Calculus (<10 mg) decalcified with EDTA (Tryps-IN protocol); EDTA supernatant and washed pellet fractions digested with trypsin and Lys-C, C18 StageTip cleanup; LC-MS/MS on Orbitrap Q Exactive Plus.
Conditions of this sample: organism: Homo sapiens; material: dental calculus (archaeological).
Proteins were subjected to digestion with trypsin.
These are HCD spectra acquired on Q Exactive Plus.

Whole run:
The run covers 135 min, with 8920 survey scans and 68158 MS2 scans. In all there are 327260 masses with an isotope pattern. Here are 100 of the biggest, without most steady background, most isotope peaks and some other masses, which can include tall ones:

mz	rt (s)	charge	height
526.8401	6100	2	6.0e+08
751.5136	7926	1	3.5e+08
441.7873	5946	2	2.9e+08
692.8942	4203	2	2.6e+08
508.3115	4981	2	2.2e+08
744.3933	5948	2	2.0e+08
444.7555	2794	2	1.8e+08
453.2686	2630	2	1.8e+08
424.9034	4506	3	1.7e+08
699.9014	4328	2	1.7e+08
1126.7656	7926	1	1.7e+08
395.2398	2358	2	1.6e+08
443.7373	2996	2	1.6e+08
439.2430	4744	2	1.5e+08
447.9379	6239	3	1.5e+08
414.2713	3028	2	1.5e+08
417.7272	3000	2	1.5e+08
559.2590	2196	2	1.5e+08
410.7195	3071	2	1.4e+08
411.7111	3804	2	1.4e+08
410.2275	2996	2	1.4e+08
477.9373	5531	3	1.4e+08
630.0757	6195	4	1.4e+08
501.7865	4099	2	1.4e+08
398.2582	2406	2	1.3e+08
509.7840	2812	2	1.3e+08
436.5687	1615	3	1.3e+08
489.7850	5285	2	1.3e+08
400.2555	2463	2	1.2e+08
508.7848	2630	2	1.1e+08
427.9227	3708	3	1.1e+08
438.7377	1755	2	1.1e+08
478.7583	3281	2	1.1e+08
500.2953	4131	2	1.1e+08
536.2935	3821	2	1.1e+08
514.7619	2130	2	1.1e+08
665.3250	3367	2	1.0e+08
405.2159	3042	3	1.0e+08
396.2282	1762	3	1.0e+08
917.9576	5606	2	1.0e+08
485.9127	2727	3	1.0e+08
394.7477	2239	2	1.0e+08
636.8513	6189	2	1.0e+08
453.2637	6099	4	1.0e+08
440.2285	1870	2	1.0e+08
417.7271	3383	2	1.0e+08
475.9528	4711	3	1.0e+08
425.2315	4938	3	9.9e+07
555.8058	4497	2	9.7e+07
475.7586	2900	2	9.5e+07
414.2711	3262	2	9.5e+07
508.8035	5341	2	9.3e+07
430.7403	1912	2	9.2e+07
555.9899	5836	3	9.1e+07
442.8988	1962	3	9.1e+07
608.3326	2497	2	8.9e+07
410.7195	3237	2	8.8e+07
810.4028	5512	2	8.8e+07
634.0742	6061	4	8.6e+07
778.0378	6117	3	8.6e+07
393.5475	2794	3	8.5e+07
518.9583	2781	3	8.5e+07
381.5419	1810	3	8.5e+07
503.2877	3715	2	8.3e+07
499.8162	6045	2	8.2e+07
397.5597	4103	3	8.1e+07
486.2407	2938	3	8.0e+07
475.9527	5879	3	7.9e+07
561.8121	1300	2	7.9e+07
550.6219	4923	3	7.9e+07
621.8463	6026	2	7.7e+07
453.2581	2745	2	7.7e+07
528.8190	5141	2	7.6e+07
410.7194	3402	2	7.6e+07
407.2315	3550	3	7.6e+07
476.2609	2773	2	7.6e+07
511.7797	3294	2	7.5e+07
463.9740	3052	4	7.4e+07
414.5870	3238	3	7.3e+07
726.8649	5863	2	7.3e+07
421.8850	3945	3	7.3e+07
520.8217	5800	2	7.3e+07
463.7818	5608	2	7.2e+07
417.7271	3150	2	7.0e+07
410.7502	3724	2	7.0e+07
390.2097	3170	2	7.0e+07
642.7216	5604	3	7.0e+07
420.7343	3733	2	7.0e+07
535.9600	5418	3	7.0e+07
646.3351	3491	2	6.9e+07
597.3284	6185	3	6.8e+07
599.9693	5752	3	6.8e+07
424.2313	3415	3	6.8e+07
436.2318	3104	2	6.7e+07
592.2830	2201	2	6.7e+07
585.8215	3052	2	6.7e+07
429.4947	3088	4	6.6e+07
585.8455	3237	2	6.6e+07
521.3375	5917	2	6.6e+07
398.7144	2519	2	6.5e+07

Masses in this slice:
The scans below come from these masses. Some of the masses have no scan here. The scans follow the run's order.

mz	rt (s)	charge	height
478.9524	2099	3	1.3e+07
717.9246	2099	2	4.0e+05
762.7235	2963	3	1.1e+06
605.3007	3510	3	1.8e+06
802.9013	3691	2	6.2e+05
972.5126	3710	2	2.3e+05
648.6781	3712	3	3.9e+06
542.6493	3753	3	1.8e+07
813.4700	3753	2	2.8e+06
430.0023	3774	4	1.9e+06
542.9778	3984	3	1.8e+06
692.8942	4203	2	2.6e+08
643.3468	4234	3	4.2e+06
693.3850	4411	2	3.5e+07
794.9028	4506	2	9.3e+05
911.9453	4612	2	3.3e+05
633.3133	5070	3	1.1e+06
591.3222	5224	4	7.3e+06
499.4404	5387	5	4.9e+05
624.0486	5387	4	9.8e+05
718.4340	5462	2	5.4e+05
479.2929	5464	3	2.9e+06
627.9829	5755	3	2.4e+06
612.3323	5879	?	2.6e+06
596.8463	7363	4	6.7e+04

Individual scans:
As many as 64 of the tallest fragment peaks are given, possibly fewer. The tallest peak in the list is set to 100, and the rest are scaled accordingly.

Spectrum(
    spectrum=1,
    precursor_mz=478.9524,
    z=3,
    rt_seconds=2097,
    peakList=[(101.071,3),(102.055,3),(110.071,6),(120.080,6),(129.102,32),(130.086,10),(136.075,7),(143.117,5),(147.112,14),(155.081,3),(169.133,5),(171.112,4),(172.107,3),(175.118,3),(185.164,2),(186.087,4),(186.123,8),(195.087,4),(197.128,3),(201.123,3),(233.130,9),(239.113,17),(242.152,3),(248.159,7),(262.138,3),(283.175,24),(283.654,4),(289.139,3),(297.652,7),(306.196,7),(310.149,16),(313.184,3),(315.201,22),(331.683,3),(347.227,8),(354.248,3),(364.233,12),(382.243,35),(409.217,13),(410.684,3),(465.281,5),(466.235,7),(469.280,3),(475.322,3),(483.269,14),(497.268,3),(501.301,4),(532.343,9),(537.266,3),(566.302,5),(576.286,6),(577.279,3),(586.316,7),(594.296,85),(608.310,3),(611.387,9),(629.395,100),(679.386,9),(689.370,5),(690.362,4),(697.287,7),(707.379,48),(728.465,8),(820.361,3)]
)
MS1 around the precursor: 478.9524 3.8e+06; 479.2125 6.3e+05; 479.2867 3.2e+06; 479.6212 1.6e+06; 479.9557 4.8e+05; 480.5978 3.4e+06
Interpretation: THAVGQIVPGKVTK
How sure: 99%
Runners-up: none close
Annotated peaks: 101.071 (immonium Q), 110.071 (immonium H), 129.102 (y1-H2O), 130.086 (y1-NH3), 143.117 (internal AV-CO), 147.112 (y1), 155.081 (internal PG), 169.133 (internal VP-CO), 171.112 (internal AV), 186.087 (internal GQ), 186.123 (internal GK), 197.128 (internal VP), 201.123 (internal VT), 239.113 (b2), 248.159 (y2), 283.175 (internal PGK), 289.139 (b6-NH3(2+)), 297.652 (b6(2+)), 306.196 (y6-H2O(2+)), 310.149 (b3), 315.201 (y6(2+)), 347.227 (y3), 382.243 (internal VPGK), 409.217 (b4), 466.235 (b5), 475.322 (y4), 532.343 (y5), 566.302 (a6), 576.286 (b6-H2O), 594.296 (b6), 611.387 (y6-H2O), 629.395 (y6), 679.386 (a7), 689.370 (b7-H2O), 707.379 (b7), 728.465 (y7)

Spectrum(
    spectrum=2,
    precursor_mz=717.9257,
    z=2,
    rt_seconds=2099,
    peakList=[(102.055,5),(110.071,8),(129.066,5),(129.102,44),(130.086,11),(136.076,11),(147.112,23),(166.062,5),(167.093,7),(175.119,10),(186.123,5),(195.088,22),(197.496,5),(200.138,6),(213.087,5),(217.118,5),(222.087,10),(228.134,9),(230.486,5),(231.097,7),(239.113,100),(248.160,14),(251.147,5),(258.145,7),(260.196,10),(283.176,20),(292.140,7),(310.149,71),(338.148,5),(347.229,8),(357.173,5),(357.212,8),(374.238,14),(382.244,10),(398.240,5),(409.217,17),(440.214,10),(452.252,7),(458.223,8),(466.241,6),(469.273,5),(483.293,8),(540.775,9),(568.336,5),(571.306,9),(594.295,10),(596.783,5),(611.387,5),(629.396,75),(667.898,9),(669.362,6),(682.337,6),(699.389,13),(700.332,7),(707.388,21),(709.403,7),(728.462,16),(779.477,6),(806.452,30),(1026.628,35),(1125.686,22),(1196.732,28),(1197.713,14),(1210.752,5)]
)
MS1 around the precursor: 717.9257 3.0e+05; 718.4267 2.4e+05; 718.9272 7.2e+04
The same neutral mass as scan 1, at another charge and at about the same time. Shared peaks include that scan's b5, b6, b7, y1, y2, y3, y6 and y7.
Interpretation: THAVGQIVPGKVTK
How sure: 99%
Runners-up: none close
Annotated peaks: 110.071 (immonium H), 129.102 (y1-H2O), 130.086 (y1-NH3), 147.112 (y1), 186.123 (internal GK), 228.134 (internal AVG), 239.113 (b2), 248.160 (y2), 283.176 (internal PGK), 292.140 (b3-H2O), 310.149 (b3), 347.229 (y3), 382.244 (internal VPGK), 398.240 (internal VGQI), 409.217 (b4), 452.252 (b9(2+)), 466.241 (b5), 483.293 (internal PGKVT), 594.295 (b6), 611.387 (y6-H2O), 629.396 (y6), 707.388 (b7), 709.403 (precursor-NH3(2+)), 728.462 (y7), 806.452 (b8), 1026.628 (y10), 1125.686 (y11), 1196.732 (y12)

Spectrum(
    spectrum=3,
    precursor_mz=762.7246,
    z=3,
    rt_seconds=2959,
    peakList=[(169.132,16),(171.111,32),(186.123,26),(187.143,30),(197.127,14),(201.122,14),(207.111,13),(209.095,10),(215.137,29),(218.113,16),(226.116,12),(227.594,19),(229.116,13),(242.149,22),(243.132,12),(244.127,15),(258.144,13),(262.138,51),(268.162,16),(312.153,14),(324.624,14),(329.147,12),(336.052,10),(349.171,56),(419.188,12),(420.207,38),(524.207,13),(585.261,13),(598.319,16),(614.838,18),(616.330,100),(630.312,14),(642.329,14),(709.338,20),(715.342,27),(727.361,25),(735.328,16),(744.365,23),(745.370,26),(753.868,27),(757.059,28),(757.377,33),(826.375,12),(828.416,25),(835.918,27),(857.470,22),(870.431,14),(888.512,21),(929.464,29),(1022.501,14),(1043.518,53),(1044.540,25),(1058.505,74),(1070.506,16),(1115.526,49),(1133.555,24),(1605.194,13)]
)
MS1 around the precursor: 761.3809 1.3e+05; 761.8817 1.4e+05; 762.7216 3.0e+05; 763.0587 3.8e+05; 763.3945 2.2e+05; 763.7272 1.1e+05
Interpretation: none found

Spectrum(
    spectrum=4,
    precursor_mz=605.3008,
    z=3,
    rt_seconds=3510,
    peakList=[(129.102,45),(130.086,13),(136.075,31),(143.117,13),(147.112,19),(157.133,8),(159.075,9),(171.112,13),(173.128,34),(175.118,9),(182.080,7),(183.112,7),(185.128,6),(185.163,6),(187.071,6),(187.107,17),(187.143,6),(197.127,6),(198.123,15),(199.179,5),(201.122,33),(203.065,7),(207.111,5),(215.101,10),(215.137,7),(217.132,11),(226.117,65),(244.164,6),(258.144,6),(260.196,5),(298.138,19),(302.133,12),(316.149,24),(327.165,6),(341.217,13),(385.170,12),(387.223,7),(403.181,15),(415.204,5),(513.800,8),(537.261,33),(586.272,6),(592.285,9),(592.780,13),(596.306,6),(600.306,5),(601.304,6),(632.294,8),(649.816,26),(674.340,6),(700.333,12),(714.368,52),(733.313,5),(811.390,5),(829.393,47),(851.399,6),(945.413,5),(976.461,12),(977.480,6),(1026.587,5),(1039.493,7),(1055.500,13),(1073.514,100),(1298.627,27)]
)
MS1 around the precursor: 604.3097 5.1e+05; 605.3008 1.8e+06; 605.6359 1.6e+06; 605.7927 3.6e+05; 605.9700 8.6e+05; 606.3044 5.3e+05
Interpretation: ISDVTPQPFN[Deamidated]GC[Carbamidomethyl]RPPK
How sure: 99%
Runners-up: none close
Annotated peaks: 129.102 (y1-H2O), 130.086 (y1-NH3), 147.112 (y1), 171.112 (y3(2+)), 173.128 (a2), 183.112 (b2-H2O), 187.107 (internal DV-CO), 198.123 (internal PQ-CO), 201.122 (b2), 203.065 (internal SD), 215.101 (internal DV), 226.117 (internal PQ), 244.164 (y2), 298.138 (b3-H2O), 302.133 (internal SDV), 316.149 (b3), 327.165 (internal TPQ), 341.217 (y3), 403.181 (internal SDVT), 415.204 (y7(2+)), 537.261 (y9(2+)), 592.780 (y10-NH3(2+)), 649.816 (y11(2+)), 700.333 (y12(2+)), 714.368 (y6), 829.393 (y7), 976.461 (y8), 1073.514 (y9), 1298.627 (y11)

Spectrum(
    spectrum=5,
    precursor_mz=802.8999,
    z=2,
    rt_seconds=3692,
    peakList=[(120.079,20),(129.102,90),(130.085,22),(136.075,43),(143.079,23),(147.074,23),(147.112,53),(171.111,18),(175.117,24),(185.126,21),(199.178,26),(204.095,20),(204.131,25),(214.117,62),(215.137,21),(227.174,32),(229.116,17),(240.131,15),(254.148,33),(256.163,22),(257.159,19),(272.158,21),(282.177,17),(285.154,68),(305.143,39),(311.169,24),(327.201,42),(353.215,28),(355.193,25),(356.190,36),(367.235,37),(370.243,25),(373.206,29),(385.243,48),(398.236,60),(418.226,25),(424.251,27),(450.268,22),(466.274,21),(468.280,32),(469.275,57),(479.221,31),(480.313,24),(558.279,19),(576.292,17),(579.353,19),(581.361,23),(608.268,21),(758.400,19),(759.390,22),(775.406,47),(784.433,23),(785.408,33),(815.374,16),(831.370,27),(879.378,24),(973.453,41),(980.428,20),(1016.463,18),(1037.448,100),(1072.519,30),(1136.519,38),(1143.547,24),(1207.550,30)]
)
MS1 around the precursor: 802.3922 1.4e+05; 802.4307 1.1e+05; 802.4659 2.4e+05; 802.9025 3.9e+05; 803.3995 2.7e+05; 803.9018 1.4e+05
Interpretation: AAAALAVGTAEAEAM[Oxidation]NK
How sure: 99%
Runners-up: none close
Annotated peaks: 129.102 (y1-H2O), 130.085 (y1-NH3), 143.079 (b2), 147.112 (y1), 214.117 (b3), 256.163 (internal AAL), 257.159 (a4), 285.154 (b4), 327.201 (internal AAAL), 370.243 (a5), 398.236 (b5), 469.275 (b6), 479.221 (y4), 608.268 (y5), 879.378 (y8), 973.453 (y10-CH4SO), 980.428 (y9), 1037.448 (y10), 1072.519 (y11-CH4SO), 1136.519 (y11), 1207.550 (y12)

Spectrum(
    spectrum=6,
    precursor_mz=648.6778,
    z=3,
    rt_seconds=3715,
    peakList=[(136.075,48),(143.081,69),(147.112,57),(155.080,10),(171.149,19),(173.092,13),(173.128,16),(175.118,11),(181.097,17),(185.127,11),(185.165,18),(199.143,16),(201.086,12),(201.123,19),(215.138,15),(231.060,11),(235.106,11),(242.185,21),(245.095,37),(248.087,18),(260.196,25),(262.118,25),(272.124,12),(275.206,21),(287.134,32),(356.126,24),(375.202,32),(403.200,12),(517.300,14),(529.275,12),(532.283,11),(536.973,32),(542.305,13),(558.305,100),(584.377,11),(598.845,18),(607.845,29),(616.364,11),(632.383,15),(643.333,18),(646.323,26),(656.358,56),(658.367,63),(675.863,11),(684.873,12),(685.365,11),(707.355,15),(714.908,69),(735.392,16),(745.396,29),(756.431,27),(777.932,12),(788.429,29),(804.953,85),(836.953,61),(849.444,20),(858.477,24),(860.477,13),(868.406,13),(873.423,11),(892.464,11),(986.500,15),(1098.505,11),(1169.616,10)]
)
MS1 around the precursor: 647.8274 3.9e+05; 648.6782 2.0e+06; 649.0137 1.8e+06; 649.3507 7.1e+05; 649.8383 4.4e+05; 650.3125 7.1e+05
Interpretation: AAEPM[Oxidation]ITSQRQVVEQLK
How sure: 99%
Runners-up: none close
Annotated peaks: 143.081 (b2), 147.112 (y1), 242.185 (y2-H2O), 260.196 (y2), 272.124 (b3), 517.300 (y4), 558.305 (y14(3+)), 598.845 (y10-H2O(2+)), 607.845 (y10(2+)), 616.364 (y5), 658.367 (y11(2+)), 714.908 (y12(2+)), 756.431 (y13-CH4SO(2+)), 788.429 (y13(2+)), 804.953 (y14-CH4SO(2+)), 836.953 (y14(2+)), 892.464 (y15-H2O(2+))

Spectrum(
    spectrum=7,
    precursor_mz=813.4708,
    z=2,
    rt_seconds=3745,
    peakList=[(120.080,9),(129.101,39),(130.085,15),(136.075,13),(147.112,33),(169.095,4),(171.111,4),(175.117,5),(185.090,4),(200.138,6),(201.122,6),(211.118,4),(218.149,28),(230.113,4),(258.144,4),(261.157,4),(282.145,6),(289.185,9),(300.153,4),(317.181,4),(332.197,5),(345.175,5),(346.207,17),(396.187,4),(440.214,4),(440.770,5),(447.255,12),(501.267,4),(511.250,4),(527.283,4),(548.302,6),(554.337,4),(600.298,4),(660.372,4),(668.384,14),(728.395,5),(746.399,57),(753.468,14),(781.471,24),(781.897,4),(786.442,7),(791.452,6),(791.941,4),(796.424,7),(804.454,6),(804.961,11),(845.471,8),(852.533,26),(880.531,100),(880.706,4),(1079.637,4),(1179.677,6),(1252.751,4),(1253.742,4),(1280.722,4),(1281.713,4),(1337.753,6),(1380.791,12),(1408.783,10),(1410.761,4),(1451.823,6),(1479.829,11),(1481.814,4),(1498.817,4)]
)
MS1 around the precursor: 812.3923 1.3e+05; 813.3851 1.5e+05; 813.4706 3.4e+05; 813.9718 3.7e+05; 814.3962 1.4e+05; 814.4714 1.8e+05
Interpretation: ARAAALNIVPTTTGAAK
How sure: 99%
Runners-up: none close
Annotated peaks: 129.101 (y1-H2O), 130.085 (y1-NH3), 147.112 (y1), 200.138 (y2-H2O), 201.122 (y2-NH3), 211.118 (b2-NH3), 218.149 (y2), 230.113 (internal TGA), 282.145 (internal PTT-H2O), 289.185 (y3), 300.153 (internal PTT), 346.207 (y4), 440.770 (b9(2+)), 447.255 (y5), 548.302 (y6), 554.337 (b6), 660.372 (b14-H2O(2+)), 668.384 (b7), 728.395 (y8-H2O), 746.399 (y8), 753.468 (a8), 781.471 (b8), 804.454 (precursor-H2O(2+)), 804.961 (precursor-NH3(2+)), 845.471 (y9), 852.533 (a9), 880.531 (b9), 1179.677 (b12), 1280.722 (b13), 1337.753 (b14), 1380.791 (y15-H2O), 1408.783 (b15), 1451.823 (a16), 1479.829 (b16)

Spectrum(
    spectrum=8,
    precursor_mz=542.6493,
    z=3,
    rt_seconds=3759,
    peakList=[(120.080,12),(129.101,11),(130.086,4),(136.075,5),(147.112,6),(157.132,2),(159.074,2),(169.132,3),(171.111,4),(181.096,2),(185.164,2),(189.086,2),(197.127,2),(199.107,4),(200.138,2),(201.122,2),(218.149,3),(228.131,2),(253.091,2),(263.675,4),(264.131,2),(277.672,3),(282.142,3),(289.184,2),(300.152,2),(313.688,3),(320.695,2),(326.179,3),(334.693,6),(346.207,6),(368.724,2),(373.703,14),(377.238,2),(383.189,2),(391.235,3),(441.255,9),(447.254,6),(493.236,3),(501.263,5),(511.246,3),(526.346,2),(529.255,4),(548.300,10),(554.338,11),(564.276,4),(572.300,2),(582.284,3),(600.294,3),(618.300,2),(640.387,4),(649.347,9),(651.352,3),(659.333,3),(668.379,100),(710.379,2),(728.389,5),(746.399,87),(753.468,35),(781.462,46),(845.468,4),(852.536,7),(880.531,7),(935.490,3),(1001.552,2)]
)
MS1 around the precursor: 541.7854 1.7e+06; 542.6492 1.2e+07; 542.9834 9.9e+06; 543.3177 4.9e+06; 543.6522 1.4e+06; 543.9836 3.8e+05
The same neutral mass as scan 7, in a different charge state and at about the same time. Recurring here: that scan's y1, y2, y3, y4, y5, y6, y8 and y9.
Interpretation: ARAAALNIVPTTTGAAK
How sure: 99%
Runners-up: none close
Annotated peaks: 129.101 (y1-H2O), 130.086 (y1-NH3), 147.112 (y1), 159.074 (internal TG), 169.132 (internal VP-CO), 171.111 (internal PT-CO), 181.096 (internal PT-H2O), 197.127 (internal VP), 199.107 (internal PT), 200.138 (y2-H2O), 201.122 (y2-NH3), 218.149 (y2), 228.131 (internal LN), 277.672 (b6(2+)), 282.142 (internal PTT-H2O), 289.184 (y3), 300.152 (internal PTT), 326.179 (b7-NH3(2+)), 334.693 (b7(2+)), 346.207 (y4), 373.703 (y8(2+)), 391.235 (b8(2+)), 441.255 (b5), 447.254 (y5), 526.346 (a6), 529.255 (internal PTTTGA), 548.300 (y6), 554.338 (b6), 640.387 (a7), 649.347 (y7), 651.352 (b7-NH3), 668.379 (b7), 728.389 (y8-H2O), 746.399 (y8), 753.468 (a8), 781.462 (b8), 845.468 (y9), 852.536 (a9), 880.531 (b9)

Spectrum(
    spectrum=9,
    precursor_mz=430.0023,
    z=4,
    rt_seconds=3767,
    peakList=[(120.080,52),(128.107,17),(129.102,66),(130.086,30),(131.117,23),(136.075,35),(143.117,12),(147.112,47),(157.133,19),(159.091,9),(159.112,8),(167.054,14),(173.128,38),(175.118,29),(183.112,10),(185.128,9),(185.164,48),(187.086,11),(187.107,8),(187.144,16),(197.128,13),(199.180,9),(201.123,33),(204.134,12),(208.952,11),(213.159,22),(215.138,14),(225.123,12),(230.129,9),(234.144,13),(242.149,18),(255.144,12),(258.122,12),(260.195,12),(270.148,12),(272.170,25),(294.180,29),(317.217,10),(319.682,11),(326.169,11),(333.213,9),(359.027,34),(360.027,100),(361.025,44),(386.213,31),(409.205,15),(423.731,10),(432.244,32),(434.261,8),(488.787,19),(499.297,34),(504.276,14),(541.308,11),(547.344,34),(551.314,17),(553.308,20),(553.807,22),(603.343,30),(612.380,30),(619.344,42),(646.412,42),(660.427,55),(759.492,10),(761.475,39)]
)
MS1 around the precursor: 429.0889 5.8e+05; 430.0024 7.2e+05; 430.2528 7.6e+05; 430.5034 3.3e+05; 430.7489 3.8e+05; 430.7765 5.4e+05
Interpretation: KRHEIAQLELLNPR
How sure: 99%
Runners-up: none close
Annotated peaks: 175.118 (y1), 255.144 (y2-NH3), 272.170 (y2), 386.213 (y3), 423.731 (b7-NH3(2+)), 432.244 (b7(2+)), 488.787 (b8(2+)), 499.297 (y4), 553.308 (b9(2+)), 553.807 (b9(2+) isotope), 612.380 (y5)

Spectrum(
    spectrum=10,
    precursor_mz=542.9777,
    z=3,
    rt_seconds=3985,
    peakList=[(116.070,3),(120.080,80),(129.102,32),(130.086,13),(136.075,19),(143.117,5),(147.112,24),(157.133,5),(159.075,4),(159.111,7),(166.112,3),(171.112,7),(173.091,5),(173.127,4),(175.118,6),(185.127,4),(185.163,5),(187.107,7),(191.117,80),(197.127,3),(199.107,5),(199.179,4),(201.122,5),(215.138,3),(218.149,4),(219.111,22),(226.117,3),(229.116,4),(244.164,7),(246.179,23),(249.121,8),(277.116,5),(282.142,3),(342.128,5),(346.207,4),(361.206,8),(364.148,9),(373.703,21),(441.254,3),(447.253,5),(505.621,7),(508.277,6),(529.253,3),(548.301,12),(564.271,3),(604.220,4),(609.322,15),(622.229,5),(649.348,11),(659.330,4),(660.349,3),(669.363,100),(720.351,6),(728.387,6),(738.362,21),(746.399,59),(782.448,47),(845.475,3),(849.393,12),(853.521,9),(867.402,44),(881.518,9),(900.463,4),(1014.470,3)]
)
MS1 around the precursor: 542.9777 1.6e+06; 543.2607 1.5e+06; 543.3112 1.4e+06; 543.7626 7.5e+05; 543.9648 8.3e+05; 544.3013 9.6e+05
Compared with scan 7, the neutral mass is about 0.98 Da heavier. Shared peaks include that scan's y1, y2, y4, y5, y6, y8 and y9. Moved by the same mass: that scan's b7 to 669.363, b8 to 782.448, b9 to 881.518.
Interpretation: ARAAALN[Deamidated]IVPTTTGAAK
How sure: 98%
Runners-up: none close
Annotated peaks: 129.102 (y1-H2O), 130.086 (y1-NH3), 147.112 (y1), 201.122 (y2-NH3), 218.149 (y2), 346.207 (y4), 373.703 (y8(2+)), 441.254 (b5), 447.253 (y5), 548.301 (y6), 649.348 (y7), 669.363 (b7), 728.387 (y8-H2O), 746.399 (y8), 782.448 (b8), 845.475 (y9), 853.521 (a9), 881.518 (b9)

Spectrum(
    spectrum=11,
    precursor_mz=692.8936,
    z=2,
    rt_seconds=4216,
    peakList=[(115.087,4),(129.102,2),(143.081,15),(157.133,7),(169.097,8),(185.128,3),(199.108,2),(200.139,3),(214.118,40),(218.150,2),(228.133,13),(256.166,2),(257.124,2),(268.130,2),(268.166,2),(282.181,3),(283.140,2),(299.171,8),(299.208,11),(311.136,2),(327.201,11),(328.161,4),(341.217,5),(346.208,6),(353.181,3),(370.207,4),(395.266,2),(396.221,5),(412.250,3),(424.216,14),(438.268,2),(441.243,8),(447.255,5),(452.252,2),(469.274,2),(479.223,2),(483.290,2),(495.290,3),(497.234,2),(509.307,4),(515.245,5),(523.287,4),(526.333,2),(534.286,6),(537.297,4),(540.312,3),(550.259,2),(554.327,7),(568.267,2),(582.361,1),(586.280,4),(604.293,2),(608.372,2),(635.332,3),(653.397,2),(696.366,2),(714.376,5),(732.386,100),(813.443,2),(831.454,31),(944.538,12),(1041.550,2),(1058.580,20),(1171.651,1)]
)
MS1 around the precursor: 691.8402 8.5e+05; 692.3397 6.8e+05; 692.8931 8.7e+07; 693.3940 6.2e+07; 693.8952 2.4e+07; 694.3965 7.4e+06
Interpretation: AAAINLVPTSTGAAK
How sure: 65%
Runners-up: AAALNIVPTSTGAAK (35%)
Mass alone cannot separate the I and L versions.
Annotated peaks for the leading candidate: 115.087 (a2), 129.102 (y1-H2O), 143.081 (b2), 157.133 (internal AI-CO), 185.128 (internal AI), 199.108 (internal PT), 200.139 (y2-H2O), 214.118 (b3), 218.150 (y2), 228.133 (internal IN), 256.166 (internal AAI), 299.171 (internal AIN), 299.208 (a4), 327.201 (b4), 341.217 (internal INL), 346.208 (y4), 370.207 (internal AAIN), 424.216 (b5-NH3), 441.243 (b5), 447.255 (y5), 515.245 (internal PTSTGA), 526.333 (a6), 534.286 (y6), 537.297 (b6-NH3), 554.327 (b6), 635.332 (y7), 653.397 (b7), 714.376 (y8-H2O), 732.386 (y8), 813.443 (y9-H2O), 831.454 (y9), 944.538 (y10), 1041.550 (y11-NH3), 1058.580 (y11)

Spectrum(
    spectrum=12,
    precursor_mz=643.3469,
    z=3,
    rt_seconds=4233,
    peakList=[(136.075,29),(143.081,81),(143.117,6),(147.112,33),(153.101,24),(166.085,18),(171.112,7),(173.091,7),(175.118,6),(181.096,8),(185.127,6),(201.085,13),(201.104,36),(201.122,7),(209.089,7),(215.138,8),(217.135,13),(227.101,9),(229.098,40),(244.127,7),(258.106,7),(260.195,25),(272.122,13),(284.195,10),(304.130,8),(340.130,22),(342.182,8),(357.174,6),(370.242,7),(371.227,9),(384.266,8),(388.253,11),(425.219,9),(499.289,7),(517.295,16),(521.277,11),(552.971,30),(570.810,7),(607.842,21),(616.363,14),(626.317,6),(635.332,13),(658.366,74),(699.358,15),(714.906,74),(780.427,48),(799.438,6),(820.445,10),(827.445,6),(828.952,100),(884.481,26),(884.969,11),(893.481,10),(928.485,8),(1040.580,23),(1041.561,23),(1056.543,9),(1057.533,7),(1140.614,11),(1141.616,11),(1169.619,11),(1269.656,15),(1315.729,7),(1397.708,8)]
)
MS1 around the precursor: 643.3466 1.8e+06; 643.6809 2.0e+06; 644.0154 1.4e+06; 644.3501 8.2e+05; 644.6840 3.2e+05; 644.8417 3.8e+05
Compared with scan 6, this peptide measures about 15.99 Da lighter. The peaks in common include that scan's b3, y1, y2, y4, y5, y10(2+), y11(2+) and y12(2+). Moved by the same mass, divided by the ion's charge: scan 6's y13(2+) to 780.427, y14(2+) to 828.952, y14(3+) to 552.971.
Interpretation: AAEPMITSQRQVVEQLK
How sure: 99%
Runners-up: none close
Annotated peaks: 143.081 (b2), 147.112 (y1), 173.091 (internal AE-CO), 201.085 (internal AE), 201.104 (internal PM-CO), 209.089 (internal EP-H2O), 215.138 (internal IT), 227.101 (internal EP), 229.098 (internal PM), 244.127 (a3), 258.106 (internal EQ), 260.195 (y2), 272.122 (b3), 342.182 (internal PMI), 357.174 (internal VEQ), 370.242 (y3-H2O), 371.227 (y3-NH3), 388.253 (y3), 499.289 (y4-H2O), 517.295 (y4), 552.971 (y14(3+)), 607.842 (y10(2+)), 616.363 (y5), 658.366 (y11(2+)), 714.906 (y12(2+)), 780.427 (y13(2+)), 820.445 (y14-NH3(2+)), 828.952 (y14(2+)), 884.969 (y15-NH3(2+)), 893.481 (y15(2+)), 1315.729 (y11)

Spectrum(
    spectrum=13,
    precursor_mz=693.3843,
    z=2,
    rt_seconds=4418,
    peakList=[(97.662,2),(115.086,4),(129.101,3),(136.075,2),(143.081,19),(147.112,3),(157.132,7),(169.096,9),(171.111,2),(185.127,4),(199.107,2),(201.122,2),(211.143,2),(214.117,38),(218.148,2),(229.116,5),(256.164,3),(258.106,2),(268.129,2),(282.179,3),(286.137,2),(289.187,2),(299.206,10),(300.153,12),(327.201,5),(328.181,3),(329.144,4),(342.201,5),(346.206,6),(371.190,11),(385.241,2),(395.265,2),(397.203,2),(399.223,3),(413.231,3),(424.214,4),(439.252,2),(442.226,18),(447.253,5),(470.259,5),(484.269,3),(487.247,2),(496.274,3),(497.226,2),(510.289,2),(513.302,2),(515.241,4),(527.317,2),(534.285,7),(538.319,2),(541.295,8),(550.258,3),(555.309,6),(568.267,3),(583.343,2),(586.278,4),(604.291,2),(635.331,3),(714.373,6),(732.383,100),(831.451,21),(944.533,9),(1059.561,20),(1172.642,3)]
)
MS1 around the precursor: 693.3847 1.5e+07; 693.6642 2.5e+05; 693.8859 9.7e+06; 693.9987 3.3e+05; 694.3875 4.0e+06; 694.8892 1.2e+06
Interpretation: AAAIN[Deamidated]LVPTSTGAAK
How sure: 70%
Runners-up: AAALN[Deamidated]IVPTSTGAAK (25%)
Mass alone cannot separate the I and L versions.
Annotated peaks for the leading candidate: 115.086 (a2), 129.101 (y1-H2O), 143.081 (b2), 147.112 (y1), 157.132 (internal AI-CO), 171.111 (internal PT-CO), 185.127 (internal AI), 199.107 (internal PT), 201.122 (y2-NH3), 214.117 (b3), 218.148 (y2), 229.116 (internal IN[Deamidated]), 256.164 (internal AAI), 268.129 (internal PTS-H2O), 286.137 (internal PTS), 289.187 (y3), 299.206 (a4), 300.153 (internal AIN[Deamidated]), 327.201 (b4), 342.201 (internal IN[Deamidated]L), 346.206 (y4), 371.190 (internal AAIN[Deamidated]), 424.214 (b5-H2O), 442.226 (b5), 447.253 (y5), 515.241 (internal PTSTGA), 527.317 (a6), 534.285 (y6), 555.309 (b6), 635.331 (y7), 714.373 (y8-H2O), 732.383 (y8), 831.451 (y9), 944.533 (y10), 1059.561 (y11), 1172.642 (y12)

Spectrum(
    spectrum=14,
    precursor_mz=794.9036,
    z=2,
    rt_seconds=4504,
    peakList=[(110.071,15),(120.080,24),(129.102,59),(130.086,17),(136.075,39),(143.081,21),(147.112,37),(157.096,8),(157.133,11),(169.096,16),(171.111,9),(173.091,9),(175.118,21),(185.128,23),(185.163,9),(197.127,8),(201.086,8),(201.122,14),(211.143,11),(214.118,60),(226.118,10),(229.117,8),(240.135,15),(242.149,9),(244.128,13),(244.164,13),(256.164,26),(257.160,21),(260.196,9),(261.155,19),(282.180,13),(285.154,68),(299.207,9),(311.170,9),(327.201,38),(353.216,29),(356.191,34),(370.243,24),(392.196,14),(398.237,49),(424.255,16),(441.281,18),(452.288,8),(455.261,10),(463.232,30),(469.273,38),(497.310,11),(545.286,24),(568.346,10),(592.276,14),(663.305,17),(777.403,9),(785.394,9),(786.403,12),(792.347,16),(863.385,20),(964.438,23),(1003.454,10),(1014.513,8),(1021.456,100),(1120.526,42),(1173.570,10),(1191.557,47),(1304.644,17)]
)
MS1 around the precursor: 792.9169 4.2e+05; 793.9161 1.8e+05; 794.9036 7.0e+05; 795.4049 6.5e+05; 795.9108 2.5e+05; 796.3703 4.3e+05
Compared with scan 5, the neutral mass is about 15.99 Da lighter. Shared peaks include that scan's b2, b3, b4, b5, b6 and y1. Shifted by that mass: scan 5's y4 to 463.232, y5 to 592.276, y8 to 863.385, y9 to 964.438, y10 to 1021.456.
Interpretation: AAAALAVGTAEAEAMNK
How sure: 99%
Runners-up: none close
Annotated peaks: 129.102 (y1-H2O), 130.086 (y1-NH3), 143.081 (b2), 147.112 (y1), 157.096 (internal VG), 157.133 (internal AL-CO), 171.111 (internal AV), 173.091 (internal TA), 185.128 (internal AL), 201.086 (internal AE), 214.118 (b3), 244.128 (y2-NH3), 256.164 (internal AAL), 257.160 (a4), 261.155 (y2), 285.154 (b4), 327.201 (internal AAAL), 370.243 (a5), 392.196 (y3), 398.237 (b5), 441.281 (a6), 463.232 (y4), 469.273 (b6), 568.346 (b7), 592.276 (y5), 663.305 (y6), 792.347 (y7), 863.385 (y8), 964.438 (y9), 1003.454 (y10-H2O), 1021.456 (y10), 1120.526 (y11), 1191.557 (y12), 1304.644 (y13)

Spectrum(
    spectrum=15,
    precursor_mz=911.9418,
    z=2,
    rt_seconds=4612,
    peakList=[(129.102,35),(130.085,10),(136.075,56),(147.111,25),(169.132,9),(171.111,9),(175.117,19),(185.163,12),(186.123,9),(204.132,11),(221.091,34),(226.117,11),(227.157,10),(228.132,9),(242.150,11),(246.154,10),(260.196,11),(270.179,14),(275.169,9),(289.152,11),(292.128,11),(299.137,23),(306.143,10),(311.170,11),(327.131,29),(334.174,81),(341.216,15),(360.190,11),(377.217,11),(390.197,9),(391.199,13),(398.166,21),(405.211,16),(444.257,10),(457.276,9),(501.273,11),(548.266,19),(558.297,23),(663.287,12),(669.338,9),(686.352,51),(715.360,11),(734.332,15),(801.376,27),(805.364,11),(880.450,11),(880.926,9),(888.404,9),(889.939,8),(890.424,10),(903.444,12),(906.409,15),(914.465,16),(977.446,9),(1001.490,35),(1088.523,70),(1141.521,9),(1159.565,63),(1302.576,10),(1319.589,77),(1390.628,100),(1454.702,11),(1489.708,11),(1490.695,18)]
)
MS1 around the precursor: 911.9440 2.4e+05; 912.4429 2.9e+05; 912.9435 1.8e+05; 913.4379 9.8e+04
Interpretation: YGLVAC[Carbamidomethyl]ASSLDQGGPTAR
How sure: 99%
Runners-up: none close
Annotated peaks: 136.075 (immonium Y), 171.111 (internal GL), 175.117 (y1), 221.091 (b2), 246.154 (y2), 270.179 (internal GLV), 334.174 (b3), 341.216 (internal GLVA), 444.257 (y4), 501.273 (y5), 558.297 (y6), 669.338 (y7-NH3), 686.352 (y7), 801.376 (y8), 914.465 (y9), 1001.490 (y10), 1088.523 (y11), 1159.565 (y12), 1302.576 (y13-NH3), 1319.589 (y13), 1390.628 (y14), 1489.708 (y15)

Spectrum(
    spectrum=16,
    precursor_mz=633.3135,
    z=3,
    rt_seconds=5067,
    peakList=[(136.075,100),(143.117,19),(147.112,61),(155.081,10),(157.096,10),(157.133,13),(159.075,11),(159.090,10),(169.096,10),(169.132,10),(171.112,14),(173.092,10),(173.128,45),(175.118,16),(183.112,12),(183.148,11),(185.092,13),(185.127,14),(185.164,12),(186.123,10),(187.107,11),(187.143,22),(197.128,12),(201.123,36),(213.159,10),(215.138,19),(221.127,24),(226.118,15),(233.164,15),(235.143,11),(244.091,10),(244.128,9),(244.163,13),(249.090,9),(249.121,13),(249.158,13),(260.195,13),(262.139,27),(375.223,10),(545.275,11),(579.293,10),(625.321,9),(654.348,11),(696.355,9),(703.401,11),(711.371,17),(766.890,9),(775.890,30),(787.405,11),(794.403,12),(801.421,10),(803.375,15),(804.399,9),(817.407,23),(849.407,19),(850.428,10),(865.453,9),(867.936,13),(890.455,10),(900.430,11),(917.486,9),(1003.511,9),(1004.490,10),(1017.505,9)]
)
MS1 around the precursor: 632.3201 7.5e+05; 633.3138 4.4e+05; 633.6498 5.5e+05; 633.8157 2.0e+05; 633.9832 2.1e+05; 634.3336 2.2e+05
Interpretation: VTM[Oxidation]Q[Deamidated]NLNDRLASYLDK
How sure: 85%
Runners-up: VTM[Oxidation]QN[Deamidated]LNDRLASYLDK (10%)
The peaks do not settle the modification site.
Annotated peaks for the leading candidate: 136.075 (immonium Y), 147.112 (y1), 157.133 (internal LA-CO), 159.075 (internal AS), 173.128 (a2), 183.112 (b2-H2O), 185.127 (internal LA), 201.123 (b2), 244.091 (internal Q[Deamidated]N), 244.128 (y2-H2O), 249.090 (internal TM[Oxidation]), 262.139 (y2), 375.223 (y3), 625.321 (y5), 654.348 (y11(2+)), 696.355 (y6), 711.371 (y12(2+)), 766.890 (y13-H2O(2+)), 775.890 (y13(2+)), 817.407 (y14-CH4SO(2+)), 849.407 (y14(2+))

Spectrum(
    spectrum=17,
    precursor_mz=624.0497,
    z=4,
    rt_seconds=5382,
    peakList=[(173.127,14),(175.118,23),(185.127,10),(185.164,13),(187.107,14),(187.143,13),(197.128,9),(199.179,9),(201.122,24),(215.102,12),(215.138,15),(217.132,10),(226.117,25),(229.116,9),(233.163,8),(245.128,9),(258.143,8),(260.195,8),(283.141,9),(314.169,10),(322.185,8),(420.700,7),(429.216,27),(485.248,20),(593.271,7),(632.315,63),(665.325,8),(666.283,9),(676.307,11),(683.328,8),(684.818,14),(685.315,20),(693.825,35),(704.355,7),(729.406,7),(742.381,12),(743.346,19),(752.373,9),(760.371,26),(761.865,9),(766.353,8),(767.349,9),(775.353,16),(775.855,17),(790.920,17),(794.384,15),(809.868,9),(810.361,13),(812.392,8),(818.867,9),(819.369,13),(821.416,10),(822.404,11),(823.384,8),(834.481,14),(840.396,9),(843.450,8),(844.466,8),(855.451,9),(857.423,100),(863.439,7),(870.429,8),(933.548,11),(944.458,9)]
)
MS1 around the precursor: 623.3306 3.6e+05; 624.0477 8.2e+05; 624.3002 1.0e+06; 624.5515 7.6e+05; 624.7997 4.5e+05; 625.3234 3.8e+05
Interpretation: EEGGRHKPFFSNYSPQFYFR
How sure: 99%
Runners-up: none close
Annotated peaks: 175.118 (y1), 217.132 (internal PF-CO), 226.117 (internal PQ), 245.128 (internal PF), 322.185 (y2), 420.700 (y6-NH3(2+)), 429.216 (y6(2+)), 485.248 (y3), 593.271 (internal PFFSN), 632.315 (y4), 684.818 (b12-H2O(2+)), 685.315 (b12-NH3(2+)), 693.825 (b12(2+)), 743.346 (y5-NH3), 760.371 (y5), 766.353 (b13-H2O(2+)), 775.353 (b13(2+)), 775.855 (b13(2+) isotope), 794.384 (b7), 809.868 (b14-H2O(2+)), 810.361 (b14-NH3(2+)), 818.867 (b14(2+)), 819.369 (b14(2+) isotope), 840.396 (y6-NH3), 857.423 (y6), 944.458 (y7)

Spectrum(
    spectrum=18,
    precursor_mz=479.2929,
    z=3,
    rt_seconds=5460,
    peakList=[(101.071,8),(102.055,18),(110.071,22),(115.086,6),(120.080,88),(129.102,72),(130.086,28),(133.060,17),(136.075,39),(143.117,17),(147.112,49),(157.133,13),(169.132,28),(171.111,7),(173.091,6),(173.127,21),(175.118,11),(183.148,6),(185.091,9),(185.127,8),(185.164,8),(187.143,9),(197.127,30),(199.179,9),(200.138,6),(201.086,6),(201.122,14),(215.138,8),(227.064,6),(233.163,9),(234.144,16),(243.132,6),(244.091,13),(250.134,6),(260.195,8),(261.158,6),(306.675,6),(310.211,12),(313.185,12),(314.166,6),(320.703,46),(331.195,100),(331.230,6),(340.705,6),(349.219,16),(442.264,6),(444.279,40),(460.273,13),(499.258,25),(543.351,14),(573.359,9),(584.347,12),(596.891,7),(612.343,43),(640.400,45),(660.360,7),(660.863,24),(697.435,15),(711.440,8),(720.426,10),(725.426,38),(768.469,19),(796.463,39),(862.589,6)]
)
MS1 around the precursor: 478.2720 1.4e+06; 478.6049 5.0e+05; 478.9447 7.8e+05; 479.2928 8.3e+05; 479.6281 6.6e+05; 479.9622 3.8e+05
Interpretation: DQVRLLAPVLPSK
How sure: 99%
Runners-up: none close
Annotated peaks: 101.071 (immonium Q), 129.102 (y1-H2O), 130.086 (y1-NH3), 147.112 (y1), 157.133 (internal LA-CO), 169.132 (internal PV-CO), 185.091 (internal PS), 185.127 (internal LA), 197.127 (internal PV), 227.064 (b2-NH3), 234.144 (y2), 244.091 (b2), 250.134 (b4(2+)), 306.675 (b5(2+)), 310.211 (internal PVL), 313.185 (y3-H2O), 314.166 (y3-NH3), 320.703 (y6(2+)), 331.195 (y3), 444.279 (y4), 499.258 (b4), 543.351 (y5), 584.347 (a5), 596.891 (y11(2+)), 612.343 (b5), 640.400 (y6), 697.435 (a6), 711.440 (y7), 725.426 (b6), 768.469 (a7), 796.463 (b7)

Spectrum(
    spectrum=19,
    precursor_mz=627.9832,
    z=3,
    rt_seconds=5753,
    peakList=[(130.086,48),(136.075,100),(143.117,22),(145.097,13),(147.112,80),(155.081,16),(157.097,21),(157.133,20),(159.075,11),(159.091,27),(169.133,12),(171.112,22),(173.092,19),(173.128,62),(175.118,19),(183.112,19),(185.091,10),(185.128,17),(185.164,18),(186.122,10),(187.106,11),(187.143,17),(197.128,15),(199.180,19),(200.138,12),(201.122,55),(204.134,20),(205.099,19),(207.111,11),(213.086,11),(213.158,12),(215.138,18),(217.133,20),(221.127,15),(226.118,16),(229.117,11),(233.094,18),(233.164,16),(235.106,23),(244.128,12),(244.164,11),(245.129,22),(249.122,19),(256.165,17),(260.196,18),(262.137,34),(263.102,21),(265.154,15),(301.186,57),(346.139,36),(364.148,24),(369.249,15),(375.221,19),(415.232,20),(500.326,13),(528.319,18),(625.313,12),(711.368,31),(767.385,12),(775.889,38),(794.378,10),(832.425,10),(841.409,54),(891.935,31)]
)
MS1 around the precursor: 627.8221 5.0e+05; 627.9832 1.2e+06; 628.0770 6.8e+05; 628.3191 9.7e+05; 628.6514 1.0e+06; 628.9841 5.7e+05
Against scan 16, this peptide measures about 15.99 Da lighter. Shared peaks include that scan's b2, y1, y2, y3, y5, y12(2+) and y13(2+). Moved by the same mass, divided by the ion's charge: that scan's y14(2+) to 841.409.
Interpretation: VTMQ[Deamidated]NLNDRLASYLDK
How sure: 85%
Runners-up: VTMQN[Deamidated]LNDRLASYLDK (10%)
The peaks do not settle the modification site.
Annotated peaks for the leading candidate: 130.086 (y1-NH3), 136.075 (immonium Y), 147.112 (y1), 157.133 (internal LA-CO), 159.075 (internal AS), 173.128 (a2), 183.112 (b2-H2O), 185.128 (internal LA), 201.122 (b2), 205.099 (internal TM-CO), 229.117 (internal LD), 233.094 (internal TM), 244.128 (y2-H2O), 262.137 (y2), 375.221 (y3), 625.313 (y5), 711.368 (y12(2+)), 767.385 (y13-NH3(2+)), 775.889 (y13(2+)), 841.409 (y14(2+)), 891.935 (y15(2+))

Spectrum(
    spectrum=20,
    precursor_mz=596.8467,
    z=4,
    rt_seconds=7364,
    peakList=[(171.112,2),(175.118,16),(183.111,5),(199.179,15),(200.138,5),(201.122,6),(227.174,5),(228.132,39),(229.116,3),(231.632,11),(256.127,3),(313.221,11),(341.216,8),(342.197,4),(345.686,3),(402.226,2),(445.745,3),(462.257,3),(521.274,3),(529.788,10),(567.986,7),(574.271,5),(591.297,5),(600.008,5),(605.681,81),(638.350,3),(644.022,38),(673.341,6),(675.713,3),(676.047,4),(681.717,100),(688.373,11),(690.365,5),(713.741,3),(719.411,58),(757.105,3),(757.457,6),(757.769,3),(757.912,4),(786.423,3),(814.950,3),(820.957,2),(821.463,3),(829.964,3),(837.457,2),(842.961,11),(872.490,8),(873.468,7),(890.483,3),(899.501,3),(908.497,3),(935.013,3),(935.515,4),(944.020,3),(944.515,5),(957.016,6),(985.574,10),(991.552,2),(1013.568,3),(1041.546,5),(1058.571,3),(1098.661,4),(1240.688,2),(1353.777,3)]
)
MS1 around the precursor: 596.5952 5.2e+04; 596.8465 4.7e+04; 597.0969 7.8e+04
Interpretation: GGLIIDIGLRGFLPASLVEMRR as its M+1 isotope
How sure: 50%
Runners-up: GGLILDIGLRGFLPASLVEMRR as its M+1 isotope (50%)
Mass alone cannot separate the I and L versions.
Annotated peaks for the leading candidate: 171.112 (internal GL), 175.118 (y1), 183.111 (internal SL-H2O), 199.179 (internal LI-CO), 200.138 (a3), 201.122 (internal SL), 227.174 (internal LI), 228.132 (b3), 229.116 (internal ID), 231.632 (y3(2+)), 256.127 (internal PAS), 313.221 (a4), 341.216 (b4), 342.197 (internal IID), 345.686 (y5(2+)), 402.226 (y6(2+)), 445.745 (y7(2+)), 462.257 (y3), 521.274 (y9-NH3(2+)), 529.788 (y9(2+)), 567.986 (y15(3+)), 574.271 (y4-NH3), 591.297 (y4), 605.681 (y16(3+)), 644.022 (y17(3+)), 673.341 (y5-NH3), 681.717 (y18(3+)), 688.373 (y12(2+)), 690.365 (y5), 719.411 (y19(3+)), 757.105 (y20(3+)), 757.912 (y13-NH3(2+)), 786.423 (y6-NH3), 842.961 (y15-NH3(2+)), 890.483 (y7), 899.501 (y16-NH3(2+)), 957.016 (y17-NH3(2+)), 1013.568 (y18-NH3(2+)), 1041.546 (y9-NH3), 1058.571 (y9)

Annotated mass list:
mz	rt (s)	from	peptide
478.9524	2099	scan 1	THAVGQIVPGKVTK
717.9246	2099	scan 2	THAVGQIVPGKVTK
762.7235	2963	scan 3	unknown
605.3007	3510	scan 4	ISDVTPQPFN[Deamidated]GC[Carbamidomethyl]RPPK
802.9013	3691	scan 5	AAAALAVGTAEAEAM[Oxidation]NK
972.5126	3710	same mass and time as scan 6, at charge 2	AAEPM[Oxidation]ITSQRQVVEQLK
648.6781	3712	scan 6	AAEPM[Oxidation]ITSQRQVVEQLK
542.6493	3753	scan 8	ARAAALNIVPTTTGAAK
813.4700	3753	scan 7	ARAAALNIVPTTTGAAK
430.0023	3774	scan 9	KRHEIAQLELLNPR
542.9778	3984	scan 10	ARAAALN[Deamidated]IVPTTTGAAK
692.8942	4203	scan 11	AAAINLVPTSTGAAK (I or L uncertain)
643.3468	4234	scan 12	AAEPMITSQRQVVEQLK
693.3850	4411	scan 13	AAAIN[Deamidated]LVPTSTGAAK (I or L uncertain)
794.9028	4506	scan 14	AAAALAVGTAEAEAMNK
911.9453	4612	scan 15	YGLVAC[Carbamidomethyl]ASSLDQGGPTAR
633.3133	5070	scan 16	VTM[Oxidation]Q[Deamidated]NLNDRLASYLDK (site uncertain)
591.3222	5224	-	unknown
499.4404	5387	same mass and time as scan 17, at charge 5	EEGGRHKPFFSNYSPQFYFR
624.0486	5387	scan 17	EEGGRHKPFFSNYSPQFYFR
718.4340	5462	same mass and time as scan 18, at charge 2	DQVRLLAPVLPSK
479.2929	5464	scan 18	DQVRLLAPVLPSK
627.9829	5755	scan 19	VTMQ[Deamidated]NLNDRLASYLDK (site uncertain)
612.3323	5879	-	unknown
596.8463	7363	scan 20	GGLIIDIGLRGFLPASLVEMRR as its M+1 isotope (I or L uncertain)